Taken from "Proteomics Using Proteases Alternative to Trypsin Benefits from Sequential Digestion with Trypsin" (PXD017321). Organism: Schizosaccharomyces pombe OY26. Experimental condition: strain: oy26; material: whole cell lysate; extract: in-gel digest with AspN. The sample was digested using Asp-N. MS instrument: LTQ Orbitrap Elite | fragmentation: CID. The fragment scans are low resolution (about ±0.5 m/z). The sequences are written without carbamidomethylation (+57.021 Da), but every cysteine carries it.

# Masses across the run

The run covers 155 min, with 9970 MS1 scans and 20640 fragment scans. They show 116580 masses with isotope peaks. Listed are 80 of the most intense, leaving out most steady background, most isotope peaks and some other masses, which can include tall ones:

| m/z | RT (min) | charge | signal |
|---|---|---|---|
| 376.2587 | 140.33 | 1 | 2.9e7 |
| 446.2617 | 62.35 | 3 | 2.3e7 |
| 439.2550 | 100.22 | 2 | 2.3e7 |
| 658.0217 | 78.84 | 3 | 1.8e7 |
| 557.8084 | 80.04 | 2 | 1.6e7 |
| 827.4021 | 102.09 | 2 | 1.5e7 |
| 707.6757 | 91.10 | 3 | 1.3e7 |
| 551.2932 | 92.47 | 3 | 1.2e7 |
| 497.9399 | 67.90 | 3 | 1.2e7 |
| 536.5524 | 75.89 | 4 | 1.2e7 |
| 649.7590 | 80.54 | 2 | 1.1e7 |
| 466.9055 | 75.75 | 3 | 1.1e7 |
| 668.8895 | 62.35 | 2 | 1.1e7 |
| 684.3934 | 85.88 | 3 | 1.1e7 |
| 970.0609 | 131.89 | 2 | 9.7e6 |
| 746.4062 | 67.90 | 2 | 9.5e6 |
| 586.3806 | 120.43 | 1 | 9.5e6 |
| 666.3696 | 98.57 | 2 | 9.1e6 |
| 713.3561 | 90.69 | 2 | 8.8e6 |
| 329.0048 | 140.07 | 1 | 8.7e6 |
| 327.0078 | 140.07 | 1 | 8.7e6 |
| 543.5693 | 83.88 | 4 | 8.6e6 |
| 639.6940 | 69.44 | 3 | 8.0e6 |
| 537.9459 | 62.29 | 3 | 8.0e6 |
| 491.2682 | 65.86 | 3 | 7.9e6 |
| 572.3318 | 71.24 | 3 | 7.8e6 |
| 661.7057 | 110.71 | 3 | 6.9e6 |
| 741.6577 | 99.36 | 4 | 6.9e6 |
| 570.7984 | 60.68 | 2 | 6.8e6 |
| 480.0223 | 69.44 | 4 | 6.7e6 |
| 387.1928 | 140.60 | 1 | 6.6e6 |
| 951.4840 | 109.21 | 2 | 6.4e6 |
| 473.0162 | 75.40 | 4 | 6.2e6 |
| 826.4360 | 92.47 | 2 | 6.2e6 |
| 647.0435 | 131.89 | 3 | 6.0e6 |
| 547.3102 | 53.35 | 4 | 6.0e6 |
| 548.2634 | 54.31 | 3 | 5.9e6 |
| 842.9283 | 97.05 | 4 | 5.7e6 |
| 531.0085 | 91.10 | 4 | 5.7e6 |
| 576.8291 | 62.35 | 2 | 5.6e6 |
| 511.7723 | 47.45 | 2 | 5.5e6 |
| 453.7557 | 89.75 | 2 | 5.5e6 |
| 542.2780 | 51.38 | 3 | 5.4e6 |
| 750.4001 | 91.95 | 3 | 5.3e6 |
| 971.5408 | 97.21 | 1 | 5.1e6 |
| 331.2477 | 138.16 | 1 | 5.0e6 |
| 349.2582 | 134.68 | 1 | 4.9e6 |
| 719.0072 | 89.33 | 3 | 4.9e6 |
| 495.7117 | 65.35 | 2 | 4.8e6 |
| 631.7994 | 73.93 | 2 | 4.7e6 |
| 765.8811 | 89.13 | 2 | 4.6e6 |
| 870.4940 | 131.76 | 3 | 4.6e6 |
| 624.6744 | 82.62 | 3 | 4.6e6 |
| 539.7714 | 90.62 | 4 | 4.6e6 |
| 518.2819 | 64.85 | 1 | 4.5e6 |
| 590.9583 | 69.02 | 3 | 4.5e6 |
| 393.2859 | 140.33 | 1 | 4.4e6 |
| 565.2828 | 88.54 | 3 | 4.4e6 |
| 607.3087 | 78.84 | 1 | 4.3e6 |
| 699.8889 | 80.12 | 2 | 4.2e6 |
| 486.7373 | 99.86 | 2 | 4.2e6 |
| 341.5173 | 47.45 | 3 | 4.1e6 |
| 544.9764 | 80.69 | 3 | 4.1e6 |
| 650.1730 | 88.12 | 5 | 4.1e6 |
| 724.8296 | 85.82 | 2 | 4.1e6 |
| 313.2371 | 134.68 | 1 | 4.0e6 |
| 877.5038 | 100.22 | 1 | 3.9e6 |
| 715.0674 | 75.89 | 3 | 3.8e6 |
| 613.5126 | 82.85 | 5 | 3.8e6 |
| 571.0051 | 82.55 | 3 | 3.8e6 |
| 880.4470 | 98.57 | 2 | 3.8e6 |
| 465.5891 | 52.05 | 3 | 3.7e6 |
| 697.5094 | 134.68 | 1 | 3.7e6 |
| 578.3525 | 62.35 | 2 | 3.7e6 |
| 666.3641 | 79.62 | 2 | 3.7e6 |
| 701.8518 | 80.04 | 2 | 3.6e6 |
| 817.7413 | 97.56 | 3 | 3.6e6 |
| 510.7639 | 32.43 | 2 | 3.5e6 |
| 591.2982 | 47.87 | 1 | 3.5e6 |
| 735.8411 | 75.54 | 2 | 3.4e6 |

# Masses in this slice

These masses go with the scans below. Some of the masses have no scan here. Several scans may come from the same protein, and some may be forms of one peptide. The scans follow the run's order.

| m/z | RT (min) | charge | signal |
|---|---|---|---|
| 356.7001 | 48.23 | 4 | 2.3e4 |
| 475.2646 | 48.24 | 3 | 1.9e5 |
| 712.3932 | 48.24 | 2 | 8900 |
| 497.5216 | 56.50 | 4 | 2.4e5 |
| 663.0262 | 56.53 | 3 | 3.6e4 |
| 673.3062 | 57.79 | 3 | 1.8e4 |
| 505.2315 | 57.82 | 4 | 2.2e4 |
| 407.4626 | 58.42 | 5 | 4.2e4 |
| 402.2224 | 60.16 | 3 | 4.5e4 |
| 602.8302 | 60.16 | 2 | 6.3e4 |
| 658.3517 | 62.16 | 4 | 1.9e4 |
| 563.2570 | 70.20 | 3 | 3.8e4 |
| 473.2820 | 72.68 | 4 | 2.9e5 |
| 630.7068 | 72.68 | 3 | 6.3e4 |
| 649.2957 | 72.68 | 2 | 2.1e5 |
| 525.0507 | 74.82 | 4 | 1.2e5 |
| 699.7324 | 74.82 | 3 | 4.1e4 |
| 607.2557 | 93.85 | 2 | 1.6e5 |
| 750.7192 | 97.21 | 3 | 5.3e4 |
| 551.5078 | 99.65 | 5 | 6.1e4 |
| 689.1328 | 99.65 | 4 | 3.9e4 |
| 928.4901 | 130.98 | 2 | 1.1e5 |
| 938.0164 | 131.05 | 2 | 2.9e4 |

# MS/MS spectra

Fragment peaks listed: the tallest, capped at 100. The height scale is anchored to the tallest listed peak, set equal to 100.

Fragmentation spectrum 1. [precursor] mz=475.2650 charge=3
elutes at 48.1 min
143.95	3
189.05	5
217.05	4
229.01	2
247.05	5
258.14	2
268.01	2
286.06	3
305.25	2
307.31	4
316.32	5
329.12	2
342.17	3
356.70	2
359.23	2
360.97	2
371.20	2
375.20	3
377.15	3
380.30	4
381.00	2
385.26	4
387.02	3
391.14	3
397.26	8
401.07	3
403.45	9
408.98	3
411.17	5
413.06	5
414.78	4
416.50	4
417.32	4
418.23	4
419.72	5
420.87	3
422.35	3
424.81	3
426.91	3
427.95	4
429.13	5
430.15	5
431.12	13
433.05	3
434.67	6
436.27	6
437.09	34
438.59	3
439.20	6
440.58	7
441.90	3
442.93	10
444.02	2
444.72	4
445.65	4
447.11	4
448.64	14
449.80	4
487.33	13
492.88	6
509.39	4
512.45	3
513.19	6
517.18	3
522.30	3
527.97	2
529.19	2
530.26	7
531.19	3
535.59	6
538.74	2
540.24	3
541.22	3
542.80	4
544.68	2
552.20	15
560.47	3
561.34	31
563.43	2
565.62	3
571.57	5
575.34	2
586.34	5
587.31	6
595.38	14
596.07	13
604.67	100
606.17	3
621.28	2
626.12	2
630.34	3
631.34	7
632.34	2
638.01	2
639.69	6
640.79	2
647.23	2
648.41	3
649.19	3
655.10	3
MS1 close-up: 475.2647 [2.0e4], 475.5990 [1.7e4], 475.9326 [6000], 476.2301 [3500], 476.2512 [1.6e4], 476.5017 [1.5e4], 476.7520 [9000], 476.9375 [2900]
Peaks accounted for: [(530.26, "y5+"), (631.34, "y6+"), (561.34, "y10++"), (604.67, "y11++"), (403.45, "y11+++"), (552.20, "b5+"), (397.26, "b7++"), (595.38, "y11-H2O++"), (437.09, "y8++ or y12+++"), (487.33, "y9++ or b9-H2O++"), (531.19, "y5+ M+1"), (632.34, "y6+ M+1")]
Ranking:
* DTSFTLKTPKGTK | 99%

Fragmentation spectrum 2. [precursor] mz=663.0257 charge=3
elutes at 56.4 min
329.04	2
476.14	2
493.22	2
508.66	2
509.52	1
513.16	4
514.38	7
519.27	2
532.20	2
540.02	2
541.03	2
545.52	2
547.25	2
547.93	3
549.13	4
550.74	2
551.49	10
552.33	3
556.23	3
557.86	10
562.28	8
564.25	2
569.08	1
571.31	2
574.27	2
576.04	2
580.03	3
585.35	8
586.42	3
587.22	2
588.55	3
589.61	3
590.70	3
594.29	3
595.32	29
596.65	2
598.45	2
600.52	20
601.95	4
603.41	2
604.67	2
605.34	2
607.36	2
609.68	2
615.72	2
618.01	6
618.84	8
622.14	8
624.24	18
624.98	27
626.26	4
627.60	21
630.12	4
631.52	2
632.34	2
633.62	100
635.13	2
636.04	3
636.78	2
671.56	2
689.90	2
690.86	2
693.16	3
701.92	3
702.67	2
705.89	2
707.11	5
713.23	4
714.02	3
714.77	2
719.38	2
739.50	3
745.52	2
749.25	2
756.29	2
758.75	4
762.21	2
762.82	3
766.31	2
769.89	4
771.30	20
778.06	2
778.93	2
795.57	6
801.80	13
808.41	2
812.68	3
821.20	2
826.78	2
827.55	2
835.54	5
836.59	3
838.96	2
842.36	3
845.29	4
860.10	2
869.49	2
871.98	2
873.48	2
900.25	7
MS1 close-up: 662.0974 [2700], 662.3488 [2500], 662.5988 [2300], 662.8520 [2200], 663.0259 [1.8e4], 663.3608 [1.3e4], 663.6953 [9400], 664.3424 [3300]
Peaks accounted for: [(873.48, "y8+"), (551.49, "y10++"), (624.98, "y16+++"), (557.86, "b9++"), (622.14, "b10++"), (771.30, "b13++"), (633.62, "b16+++"), (618.84, "y16-H2O+++"), (600.52, "b15+++ or y11++")]
Ranking:
* DVRREMVVEKGLKEEVA | 99%

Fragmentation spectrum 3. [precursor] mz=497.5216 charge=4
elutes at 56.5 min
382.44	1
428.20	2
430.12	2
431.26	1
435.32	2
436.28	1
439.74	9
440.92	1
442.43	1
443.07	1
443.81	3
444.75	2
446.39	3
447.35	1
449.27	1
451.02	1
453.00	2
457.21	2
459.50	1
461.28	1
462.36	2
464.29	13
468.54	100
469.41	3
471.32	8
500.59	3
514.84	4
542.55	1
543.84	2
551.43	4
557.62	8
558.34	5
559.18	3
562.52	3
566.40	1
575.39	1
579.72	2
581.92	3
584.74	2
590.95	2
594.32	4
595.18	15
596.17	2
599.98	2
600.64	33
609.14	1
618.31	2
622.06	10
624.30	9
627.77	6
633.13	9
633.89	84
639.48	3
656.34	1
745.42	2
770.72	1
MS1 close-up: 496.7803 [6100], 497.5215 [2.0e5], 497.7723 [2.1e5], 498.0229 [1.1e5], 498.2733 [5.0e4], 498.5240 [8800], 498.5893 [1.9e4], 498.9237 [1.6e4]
Peaks accounted for: [(622.06, "b10++"), (557.62, "b14+++ or b9++"), (600.64, "b15+++ or y11++")]
Ranking:
* DVRREMVVEKGLKEEVA | 99%

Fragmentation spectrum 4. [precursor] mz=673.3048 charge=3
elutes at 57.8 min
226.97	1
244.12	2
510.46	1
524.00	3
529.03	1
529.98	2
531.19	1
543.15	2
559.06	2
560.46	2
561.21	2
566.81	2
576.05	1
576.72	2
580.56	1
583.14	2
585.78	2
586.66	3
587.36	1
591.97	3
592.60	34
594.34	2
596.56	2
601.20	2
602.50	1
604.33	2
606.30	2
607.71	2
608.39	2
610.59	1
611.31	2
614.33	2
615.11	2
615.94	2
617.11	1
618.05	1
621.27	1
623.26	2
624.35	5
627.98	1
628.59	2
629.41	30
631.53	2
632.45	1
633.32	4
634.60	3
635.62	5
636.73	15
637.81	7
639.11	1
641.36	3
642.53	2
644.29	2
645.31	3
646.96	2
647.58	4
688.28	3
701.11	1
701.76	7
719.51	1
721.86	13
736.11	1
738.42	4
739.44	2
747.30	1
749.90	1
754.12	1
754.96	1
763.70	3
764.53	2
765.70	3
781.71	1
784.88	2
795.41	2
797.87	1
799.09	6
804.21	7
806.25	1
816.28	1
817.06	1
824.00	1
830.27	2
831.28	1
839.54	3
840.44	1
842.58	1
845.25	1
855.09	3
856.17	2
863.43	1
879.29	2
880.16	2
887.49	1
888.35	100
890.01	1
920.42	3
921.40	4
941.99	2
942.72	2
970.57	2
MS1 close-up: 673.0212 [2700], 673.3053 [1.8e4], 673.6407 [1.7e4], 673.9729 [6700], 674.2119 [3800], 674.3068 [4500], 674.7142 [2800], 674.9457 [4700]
Peaks accounted for: [(738.42, "y11++"), (839.54, "y13++"), (888.35, "y14++"), (592.60, "y14+++"), (244.12, "b2+"), (543.15, "b5+"), (636.73, "b11++"), (920.42, "b15++"), (629.41, "y15-NH3+++ or y15-H2O+++")]
Ranking:
* DQPAMTKGRMREFYQC | 90%

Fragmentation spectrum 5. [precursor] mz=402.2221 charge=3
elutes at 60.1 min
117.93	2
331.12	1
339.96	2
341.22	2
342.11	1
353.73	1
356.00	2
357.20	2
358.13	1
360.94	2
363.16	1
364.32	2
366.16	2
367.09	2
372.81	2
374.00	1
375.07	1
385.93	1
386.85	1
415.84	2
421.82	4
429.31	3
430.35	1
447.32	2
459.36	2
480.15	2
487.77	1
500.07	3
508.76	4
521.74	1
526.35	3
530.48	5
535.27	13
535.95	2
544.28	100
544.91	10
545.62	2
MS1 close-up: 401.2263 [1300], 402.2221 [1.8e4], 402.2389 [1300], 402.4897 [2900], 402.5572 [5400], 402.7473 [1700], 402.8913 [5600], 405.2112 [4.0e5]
Peaks accounted for: [(545.62, "y10++"), (421.82, "b7++"), (508.76, "b9++"), (544.28, "b10++"), (535.27, "b10-H2O++")]
Ranking:
* DDKIRTISSAV | 99%

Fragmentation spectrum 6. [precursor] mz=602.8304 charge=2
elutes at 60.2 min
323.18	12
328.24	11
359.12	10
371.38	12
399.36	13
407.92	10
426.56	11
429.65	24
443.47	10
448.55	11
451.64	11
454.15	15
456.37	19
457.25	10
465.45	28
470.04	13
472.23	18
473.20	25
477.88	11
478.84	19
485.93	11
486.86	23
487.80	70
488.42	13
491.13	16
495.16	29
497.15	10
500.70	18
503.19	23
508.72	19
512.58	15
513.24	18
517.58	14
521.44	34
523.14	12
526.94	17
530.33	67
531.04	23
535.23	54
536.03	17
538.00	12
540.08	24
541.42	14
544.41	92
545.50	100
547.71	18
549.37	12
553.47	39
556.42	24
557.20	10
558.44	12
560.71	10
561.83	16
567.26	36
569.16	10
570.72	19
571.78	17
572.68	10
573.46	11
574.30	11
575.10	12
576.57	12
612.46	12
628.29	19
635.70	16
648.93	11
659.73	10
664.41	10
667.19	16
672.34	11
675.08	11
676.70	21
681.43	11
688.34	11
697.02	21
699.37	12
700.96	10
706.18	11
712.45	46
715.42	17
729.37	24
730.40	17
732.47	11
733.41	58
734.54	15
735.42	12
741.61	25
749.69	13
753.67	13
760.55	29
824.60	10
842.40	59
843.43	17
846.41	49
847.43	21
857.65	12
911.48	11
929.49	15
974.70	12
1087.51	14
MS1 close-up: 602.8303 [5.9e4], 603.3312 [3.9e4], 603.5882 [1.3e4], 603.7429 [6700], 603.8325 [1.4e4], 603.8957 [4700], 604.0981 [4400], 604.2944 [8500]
Peaks accounted for: [(733.41, "y7+"), (846.41, "y8+"), (974.70, "y9+"), (487.80, "y9++"), (545.50, "y10++"), (359.12, "b3+"), (472.23, "b4+"), (628.29, "b5+"), (729.37, "b6+"), (842.40, "b7+"), (929.49, "b8+"), (1087.51, "b10+"), (544.41, "b10++"), (454.15, "b4-H2O+"), (911.48, "b8-H2O+"), (734.54, "y7+ M+1"), (843.43, "b7+ M+1"), (847.43, "y8+ M+1")]
Ranking:
* DDKIRTISSAV | 99%

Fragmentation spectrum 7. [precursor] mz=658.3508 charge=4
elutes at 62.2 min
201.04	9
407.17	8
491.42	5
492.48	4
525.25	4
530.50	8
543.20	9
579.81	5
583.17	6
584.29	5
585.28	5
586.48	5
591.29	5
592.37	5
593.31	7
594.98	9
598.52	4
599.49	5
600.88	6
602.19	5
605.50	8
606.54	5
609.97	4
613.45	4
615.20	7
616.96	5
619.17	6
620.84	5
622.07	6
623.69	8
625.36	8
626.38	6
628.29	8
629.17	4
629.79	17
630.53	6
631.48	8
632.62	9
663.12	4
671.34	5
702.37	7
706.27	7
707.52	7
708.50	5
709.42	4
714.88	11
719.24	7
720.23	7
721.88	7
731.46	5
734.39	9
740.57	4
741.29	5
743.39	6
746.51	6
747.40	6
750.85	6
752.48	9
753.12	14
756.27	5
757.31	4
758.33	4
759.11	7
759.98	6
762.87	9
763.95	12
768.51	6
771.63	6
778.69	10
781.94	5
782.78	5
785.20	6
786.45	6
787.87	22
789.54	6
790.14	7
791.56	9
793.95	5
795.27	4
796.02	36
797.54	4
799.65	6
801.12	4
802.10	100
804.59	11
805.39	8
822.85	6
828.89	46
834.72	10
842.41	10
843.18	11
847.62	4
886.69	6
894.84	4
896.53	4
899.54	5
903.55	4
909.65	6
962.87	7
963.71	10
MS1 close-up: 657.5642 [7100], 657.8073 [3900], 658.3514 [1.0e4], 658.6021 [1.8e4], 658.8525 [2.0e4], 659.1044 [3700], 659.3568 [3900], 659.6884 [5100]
Peaks accounted for: [(706.27, "y7+"), (787.87, "y15++"), (628.29, "b5+"), (741.29, "b6+"), (828.89, "b23+++"), (201.04, "a2+"), (842.41, "b7+ or b15++"), (629.17, "b5+ M+1")]
Ranking:
* DINERITSQGNLVRSLKSQGASKE | 95%

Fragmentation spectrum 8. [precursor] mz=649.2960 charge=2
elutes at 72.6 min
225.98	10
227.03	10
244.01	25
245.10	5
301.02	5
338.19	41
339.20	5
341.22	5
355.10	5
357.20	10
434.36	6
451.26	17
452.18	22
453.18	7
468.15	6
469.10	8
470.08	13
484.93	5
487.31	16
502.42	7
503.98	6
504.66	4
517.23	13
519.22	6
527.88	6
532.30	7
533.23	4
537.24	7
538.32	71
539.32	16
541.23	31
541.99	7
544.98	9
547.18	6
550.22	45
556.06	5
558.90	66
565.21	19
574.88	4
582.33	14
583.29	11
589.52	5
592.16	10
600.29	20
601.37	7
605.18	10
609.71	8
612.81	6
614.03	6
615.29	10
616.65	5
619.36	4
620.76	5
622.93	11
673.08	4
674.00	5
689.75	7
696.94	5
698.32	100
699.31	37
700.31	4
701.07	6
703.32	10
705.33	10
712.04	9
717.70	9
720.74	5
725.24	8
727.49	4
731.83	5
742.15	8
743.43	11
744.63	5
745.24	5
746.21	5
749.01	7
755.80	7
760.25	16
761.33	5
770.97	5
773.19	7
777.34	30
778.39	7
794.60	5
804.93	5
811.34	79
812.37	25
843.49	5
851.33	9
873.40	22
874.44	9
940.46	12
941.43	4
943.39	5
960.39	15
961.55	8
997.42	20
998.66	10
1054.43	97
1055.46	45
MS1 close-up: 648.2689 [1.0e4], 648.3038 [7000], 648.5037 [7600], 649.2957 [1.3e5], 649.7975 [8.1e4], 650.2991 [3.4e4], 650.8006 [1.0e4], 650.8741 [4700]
Peaks accounted for: [(338.19, "y2+"), (451.26, "y3+"), (538.32, "y4+"), (698.32, "y5+"), (811.34, "y6+"), (940.46, "y7+"), (997.42, "y8+"), (1054.43, "y9+"), (244.01, "b2+"), (301.02, "b3+"), (487.31, "b5+"), (600.29, "b6+"), (760.25, "b7+"), (960.39, "b9+"), (558.90, "b10++"), (225.98, "b2-H2O+"), (227.03, "b2-NH3+"), (469.10, "b5-H2O+"), (470.08, "b5-NH3+"), (582.33, "b6-H2O+"), (943.39, "b9-NH3+"), (539.32, "y4+ M+1"), (601.37, "b6+ M+1"), (699.31, "y5+ M+1"), (761.33, "b7+ M+1"), (812.37, "y6+ M+1"), (941.43, "y7+ M+1"), (961.55, "b9+ M+1"), (1055.46, "y9+ M+1")]
Ranking:
* DQGGELCSLRY | 99%

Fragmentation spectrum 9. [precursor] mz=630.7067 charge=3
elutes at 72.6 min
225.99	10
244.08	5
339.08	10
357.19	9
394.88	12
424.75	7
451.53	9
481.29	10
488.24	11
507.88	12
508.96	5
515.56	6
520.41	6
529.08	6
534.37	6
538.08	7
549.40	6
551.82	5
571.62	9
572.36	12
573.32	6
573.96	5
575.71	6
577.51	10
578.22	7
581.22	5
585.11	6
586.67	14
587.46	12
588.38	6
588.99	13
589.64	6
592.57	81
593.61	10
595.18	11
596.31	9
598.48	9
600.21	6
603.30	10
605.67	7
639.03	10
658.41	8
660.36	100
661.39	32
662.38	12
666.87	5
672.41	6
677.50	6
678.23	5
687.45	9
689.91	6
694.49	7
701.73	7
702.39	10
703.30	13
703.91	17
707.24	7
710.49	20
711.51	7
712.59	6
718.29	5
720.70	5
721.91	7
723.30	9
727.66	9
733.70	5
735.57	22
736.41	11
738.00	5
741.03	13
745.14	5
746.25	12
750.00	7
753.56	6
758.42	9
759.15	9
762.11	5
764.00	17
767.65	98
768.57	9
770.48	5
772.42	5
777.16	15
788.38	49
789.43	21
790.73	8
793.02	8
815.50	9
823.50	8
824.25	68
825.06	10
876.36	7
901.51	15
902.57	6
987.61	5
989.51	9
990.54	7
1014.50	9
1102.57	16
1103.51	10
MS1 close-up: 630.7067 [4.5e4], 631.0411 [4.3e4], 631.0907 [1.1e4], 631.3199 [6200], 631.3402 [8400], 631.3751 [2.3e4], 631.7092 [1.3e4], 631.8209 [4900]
Peaks accounted for: [(488.24, "y4+"), (603.30, "y5+"), (660.36, "y6+"), (788.38, "y7+"), (394.88, "y7++"), (901.51, "y8+"), (451.53, "y8++"), (1014.50, "y9+"), (507.88, "y9++"), (639.03, "y11++"), (703.30, "y12++"), (767.65, "y13++"), (824.25, "y14++"), (592.57, "y15+++"), (244.08, "b2+"), (357.19, "b3+"), (876.36, "b7+"), (989.51, "b8+"), (1102.57, "b9+"), (551.82, "b9++"), (823.50, "b14++"), (770.48, "y7-H2O+"), (339.08, "y9+++ or b3-H2O+"), (661.39, "y6+ M+1"), (789.43, "y7+ M+1"), (902.57, "y8+ M+1"), (990.54, "b8+ M+1"), (1103.51, "b9+ M+1")]
Ranking:
* DKIKEYVLLKGDRSLL | 99%

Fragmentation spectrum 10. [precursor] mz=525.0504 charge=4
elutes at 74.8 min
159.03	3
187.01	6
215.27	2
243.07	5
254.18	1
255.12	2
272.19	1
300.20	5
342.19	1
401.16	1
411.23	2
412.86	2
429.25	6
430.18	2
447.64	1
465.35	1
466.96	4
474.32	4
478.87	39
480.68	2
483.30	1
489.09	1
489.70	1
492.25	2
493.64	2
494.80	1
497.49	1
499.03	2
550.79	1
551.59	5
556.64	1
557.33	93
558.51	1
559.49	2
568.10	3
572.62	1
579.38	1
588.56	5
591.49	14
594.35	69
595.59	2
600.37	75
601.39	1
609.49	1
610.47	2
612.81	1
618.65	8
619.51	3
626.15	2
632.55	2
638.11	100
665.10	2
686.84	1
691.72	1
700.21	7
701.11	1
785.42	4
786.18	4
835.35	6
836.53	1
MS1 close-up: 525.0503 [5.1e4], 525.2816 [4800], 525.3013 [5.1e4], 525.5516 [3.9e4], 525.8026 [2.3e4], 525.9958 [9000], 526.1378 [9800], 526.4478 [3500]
Peaks accounted for: [(568.10, "y9++"), (700.21, "y11++"), (835.35, "y14++"), (557.33, "y14+++"), (600.37, "y15+++"), (638.11, "y16+++"), (187.01, "b2+"), (300.20, "b3+"), (429.25, "b4+"), (411.23, "b4-H2O+"), (159.03, "a2+"), (618.65, "y10++ or b16+++"), (430.18, "b4+ M+1")]
Ranking:
* DALEVGNYTIKLNHRKIL | 90%

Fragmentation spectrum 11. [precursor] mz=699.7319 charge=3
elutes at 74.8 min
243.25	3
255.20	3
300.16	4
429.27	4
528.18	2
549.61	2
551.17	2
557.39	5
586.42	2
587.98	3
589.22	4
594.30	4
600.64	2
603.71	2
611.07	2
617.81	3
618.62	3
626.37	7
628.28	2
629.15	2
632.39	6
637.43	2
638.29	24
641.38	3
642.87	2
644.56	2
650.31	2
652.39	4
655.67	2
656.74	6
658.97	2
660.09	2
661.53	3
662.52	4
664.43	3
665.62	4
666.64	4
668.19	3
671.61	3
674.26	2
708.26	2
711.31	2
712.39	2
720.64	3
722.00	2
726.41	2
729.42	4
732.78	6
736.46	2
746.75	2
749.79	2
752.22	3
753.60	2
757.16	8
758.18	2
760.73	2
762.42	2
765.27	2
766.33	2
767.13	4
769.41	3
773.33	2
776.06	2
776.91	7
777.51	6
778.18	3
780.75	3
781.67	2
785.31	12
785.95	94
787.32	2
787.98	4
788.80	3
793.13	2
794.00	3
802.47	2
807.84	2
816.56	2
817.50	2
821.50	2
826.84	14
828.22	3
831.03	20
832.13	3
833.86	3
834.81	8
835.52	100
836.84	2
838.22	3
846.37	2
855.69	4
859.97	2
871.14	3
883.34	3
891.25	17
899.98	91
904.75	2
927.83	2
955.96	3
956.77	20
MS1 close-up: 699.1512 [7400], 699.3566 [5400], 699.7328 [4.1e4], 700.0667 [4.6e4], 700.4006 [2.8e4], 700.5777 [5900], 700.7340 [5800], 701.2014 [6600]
Peaks accounted for: [(757.16, "y12++"), (785.95, "y13++"), (834.81, "y14++"), (899.98, "y15++"), (300.16, "b3+"), (429.27, "b4+"), (528.18, "b5+")]
Ranking:
* DALEVGNYTIKLNHRKIL | 99%

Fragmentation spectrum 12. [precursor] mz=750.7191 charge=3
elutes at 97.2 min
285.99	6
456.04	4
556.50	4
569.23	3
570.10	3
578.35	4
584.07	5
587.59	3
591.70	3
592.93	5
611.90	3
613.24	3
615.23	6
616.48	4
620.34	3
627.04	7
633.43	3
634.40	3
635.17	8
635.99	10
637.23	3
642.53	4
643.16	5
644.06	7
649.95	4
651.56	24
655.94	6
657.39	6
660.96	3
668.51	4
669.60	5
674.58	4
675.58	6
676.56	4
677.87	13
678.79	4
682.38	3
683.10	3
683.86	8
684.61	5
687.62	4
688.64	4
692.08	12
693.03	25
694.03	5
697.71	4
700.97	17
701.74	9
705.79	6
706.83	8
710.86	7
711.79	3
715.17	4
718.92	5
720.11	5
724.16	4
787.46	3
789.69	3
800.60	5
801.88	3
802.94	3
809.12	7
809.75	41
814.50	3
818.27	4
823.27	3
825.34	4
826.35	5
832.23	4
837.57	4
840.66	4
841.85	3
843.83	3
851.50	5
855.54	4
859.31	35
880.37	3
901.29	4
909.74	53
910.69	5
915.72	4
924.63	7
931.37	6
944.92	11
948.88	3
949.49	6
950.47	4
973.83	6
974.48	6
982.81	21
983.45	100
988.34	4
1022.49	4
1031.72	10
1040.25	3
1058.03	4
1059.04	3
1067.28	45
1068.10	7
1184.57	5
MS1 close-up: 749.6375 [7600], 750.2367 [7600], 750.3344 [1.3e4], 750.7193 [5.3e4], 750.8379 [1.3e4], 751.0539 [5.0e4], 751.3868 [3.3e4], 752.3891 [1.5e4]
Against scan 5, the neutral mass is about 1045.49 Da heavier. Moved by the same mass, divided by the ion's charge: that scan's b7++ to 944.92 (b17++ here), b9++ to 1031.72 (b19++ here), b10++ to 1067.28 (b20++ here).
Peaks accounted for: [(651.56, "y12++"), (700.97, "y13++"), (809.75, "y15++"), (859.31, "y16++"), (909.74, "y17++"), (983.45, "y18++"), (633.43, "b6+"), (949.49, "b9+"), (944.92, "b17++"), (1031.72, "b19++"), (1067.28, "b20++"), (692.08, "y13-H2O++"), (950.47, "b9+ M+1")]
Ranking:
* DGIFTVCGVPDDKIRTISSAV | 99%

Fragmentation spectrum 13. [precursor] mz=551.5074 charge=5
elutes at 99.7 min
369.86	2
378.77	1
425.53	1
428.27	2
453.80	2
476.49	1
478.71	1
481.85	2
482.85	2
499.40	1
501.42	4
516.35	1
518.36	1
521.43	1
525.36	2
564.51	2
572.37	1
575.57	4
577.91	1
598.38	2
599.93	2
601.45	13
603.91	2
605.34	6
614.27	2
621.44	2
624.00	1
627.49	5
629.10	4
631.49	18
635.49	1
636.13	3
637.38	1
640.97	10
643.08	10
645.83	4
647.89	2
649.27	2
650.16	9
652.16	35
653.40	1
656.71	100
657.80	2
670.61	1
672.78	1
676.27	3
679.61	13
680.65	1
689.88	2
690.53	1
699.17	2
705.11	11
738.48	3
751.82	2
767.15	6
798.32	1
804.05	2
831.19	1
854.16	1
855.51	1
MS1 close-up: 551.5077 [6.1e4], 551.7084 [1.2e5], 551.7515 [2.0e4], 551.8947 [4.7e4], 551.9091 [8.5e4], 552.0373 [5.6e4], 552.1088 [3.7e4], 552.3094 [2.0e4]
Peaks accounted for: [(679.61, "y12++"), (481.85, "b8++"), (699.17, "b12++")]
Ranking:
* DVVLREHIFSTVTEIFKRHGGVTL | 90%

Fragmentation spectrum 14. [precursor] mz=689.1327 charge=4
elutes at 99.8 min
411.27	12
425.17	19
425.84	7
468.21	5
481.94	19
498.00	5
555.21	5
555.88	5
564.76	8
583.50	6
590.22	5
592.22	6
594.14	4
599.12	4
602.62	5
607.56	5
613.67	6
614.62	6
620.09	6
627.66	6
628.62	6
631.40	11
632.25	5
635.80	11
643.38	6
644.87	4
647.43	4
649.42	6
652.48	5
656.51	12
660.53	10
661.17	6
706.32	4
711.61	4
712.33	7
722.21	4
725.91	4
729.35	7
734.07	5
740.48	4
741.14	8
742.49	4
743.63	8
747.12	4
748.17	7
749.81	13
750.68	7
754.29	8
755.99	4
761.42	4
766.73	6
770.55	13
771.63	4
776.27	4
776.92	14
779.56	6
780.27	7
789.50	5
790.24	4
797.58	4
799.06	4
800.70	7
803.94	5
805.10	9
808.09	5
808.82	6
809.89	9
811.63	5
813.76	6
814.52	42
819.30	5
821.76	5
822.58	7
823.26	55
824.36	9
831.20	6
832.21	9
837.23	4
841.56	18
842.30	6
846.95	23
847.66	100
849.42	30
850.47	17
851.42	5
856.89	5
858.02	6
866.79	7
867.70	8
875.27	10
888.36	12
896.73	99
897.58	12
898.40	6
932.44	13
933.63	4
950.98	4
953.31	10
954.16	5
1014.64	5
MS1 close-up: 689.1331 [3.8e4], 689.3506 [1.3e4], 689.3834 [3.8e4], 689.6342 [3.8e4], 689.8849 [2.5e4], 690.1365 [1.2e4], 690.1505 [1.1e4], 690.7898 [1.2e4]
Peaks accounted for: [(1014.64, "y9+"), (823.26, "y15++"), (896.73, "y16++"), (953.31, "y17++"), (635.80, "y17+++"), (712.33, "b6+"), (849.42, "b7+"), (481.94, "b8++"), (749.81, "b13++"), (805.10, "b14-H2O++"), (850.47, "b7+ M+1")]
Ranking:
* DVVLREHIFSTVTEIFKRHGGVTL | 99%

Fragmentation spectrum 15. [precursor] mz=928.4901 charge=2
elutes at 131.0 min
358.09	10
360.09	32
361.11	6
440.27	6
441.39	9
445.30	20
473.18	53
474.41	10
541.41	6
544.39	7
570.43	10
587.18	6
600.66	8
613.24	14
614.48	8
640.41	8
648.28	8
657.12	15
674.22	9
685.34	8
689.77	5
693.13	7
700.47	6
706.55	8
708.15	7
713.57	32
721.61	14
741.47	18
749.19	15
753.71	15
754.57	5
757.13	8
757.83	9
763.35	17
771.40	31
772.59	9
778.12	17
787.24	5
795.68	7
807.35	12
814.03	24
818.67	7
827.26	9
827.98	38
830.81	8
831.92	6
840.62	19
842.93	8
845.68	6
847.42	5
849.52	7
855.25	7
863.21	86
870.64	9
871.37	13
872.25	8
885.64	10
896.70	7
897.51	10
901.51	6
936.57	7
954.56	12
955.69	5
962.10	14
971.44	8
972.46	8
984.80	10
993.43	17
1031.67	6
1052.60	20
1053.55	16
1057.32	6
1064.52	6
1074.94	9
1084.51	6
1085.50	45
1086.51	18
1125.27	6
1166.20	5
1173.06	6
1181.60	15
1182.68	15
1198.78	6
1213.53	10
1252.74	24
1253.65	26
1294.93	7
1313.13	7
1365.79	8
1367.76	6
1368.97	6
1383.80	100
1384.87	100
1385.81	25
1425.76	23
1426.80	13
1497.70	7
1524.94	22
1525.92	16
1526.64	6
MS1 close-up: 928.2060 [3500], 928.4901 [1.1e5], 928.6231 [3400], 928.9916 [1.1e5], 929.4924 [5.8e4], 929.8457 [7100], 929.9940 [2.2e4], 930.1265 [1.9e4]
Peaks accounted for: [(544.39, "y5+"), (771.40, "y7+"), (1383.80, "y13+"), (749.19, "y14++"), (360.09, "b3+"), (473.18, "b4+"), (685.34, "b6+"), (901.51, "b8+"), (972.46, "b9+"), (1085.50, "b10+"), (1213.53, "b11+"), (1425.76, "b13+"), (713.57, "b13++"), (1524.94, "b14+"), (863.21, "b16++"), (1365.79, "y13-H2O+"), (445.30, "a4+"), (361.11, "b3+ M+1"), (772.59, "y7+ M+1"), (1086.51, "b10+ M+1"), (1384.87, "y13+ M+1"), (1426.80, "b13+ M+1"), (1525.92, "b14+ M+1")]
Ranking:
* DPM[Oxidation]IPDSEALKVLVEAL | 99%

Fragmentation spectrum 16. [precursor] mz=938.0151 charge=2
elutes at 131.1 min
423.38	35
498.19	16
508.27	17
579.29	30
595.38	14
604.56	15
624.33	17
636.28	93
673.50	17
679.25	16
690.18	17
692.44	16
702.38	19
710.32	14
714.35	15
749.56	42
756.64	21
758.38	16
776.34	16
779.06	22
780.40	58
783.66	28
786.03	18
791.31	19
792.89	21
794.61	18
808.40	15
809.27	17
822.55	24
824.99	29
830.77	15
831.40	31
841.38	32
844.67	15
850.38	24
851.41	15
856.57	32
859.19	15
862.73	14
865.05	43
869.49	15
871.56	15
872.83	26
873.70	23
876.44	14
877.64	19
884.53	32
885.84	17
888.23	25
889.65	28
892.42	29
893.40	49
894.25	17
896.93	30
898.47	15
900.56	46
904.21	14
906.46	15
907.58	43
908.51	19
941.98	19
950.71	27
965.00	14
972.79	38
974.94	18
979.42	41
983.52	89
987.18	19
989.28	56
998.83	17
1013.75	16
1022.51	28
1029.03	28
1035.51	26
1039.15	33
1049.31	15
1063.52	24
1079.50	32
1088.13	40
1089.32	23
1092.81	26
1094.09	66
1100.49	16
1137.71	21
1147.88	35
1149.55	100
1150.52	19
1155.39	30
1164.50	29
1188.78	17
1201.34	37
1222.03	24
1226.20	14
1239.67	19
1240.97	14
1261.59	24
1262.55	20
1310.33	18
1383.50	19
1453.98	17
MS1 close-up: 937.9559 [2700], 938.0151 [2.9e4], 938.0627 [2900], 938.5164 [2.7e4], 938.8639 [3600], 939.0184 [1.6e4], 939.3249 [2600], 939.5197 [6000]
Peaks accounted for: none made
Ranking: no confident match

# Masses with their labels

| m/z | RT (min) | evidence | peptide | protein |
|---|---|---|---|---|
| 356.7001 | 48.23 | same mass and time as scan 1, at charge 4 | DTSFTLKTPKGTK | hts1 |
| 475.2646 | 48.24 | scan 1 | DTSFTLKTPKGTK | hts1 |
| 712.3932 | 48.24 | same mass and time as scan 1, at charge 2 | DTSFTLKTPKGTK | hts1 |
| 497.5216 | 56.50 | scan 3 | DVRREMVVEKGLKEEVA | hts1 |
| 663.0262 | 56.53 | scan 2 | DVRREMVVEKGLKEEVA | hts1 |
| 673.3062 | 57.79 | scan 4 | DQPAMTKGRMREFYQC | hts1 |
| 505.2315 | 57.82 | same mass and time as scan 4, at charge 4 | DQPAMTKGRMREFYQC | hts1 |
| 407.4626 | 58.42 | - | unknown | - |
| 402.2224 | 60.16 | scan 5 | DDKIRTISSAV | hts1 |
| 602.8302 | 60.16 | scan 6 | DDKIRTISSAV | hts1 |
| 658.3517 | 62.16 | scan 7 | DINERITSQGNLVRSLKSQGASKE | hts1 |
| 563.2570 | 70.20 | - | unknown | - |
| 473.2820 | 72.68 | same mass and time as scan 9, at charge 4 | DKIKEYVLLKGDRSLL | hts1 |
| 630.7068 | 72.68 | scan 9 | DKIKEYVLLKGDRSLL | hts1 |
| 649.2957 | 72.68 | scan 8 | DQGGELCSLRY | hts1 |
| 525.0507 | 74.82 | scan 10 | DALEVGNYTIKLNHRKIL | hts1 |
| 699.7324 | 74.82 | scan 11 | DALEVGNYTIKLNHRKIL | hts1 |
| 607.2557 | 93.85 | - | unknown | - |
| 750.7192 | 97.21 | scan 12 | DGIFTVCGVPDDKIRTISSAV | hts1 |
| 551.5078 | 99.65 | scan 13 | DVVLREHIFSTVTEIFKRHGGVTL | hts1 |
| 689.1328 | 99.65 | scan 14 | DVVLREHIFSTVTEIFKRHGGVTL | hts1 |
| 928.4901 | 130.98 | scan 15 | DPM[Oxidation]IPDSEALKVLVEAL | hts1 |
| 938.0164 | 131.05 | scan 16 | unknown | - |

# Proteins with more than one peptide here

- Scans 1, 2, 3, 4, 5, 6, 7, 8, 9, 10, 11, 12, 13, 14 and 15: 11 peptides of Histidine--tRNA ligase, mitochondrial (hts1, O43011). These scans cover residues 32-55, 83-95, 101-124, 151-161, 192-207, 216-271 and 281-313 of its 563 residues.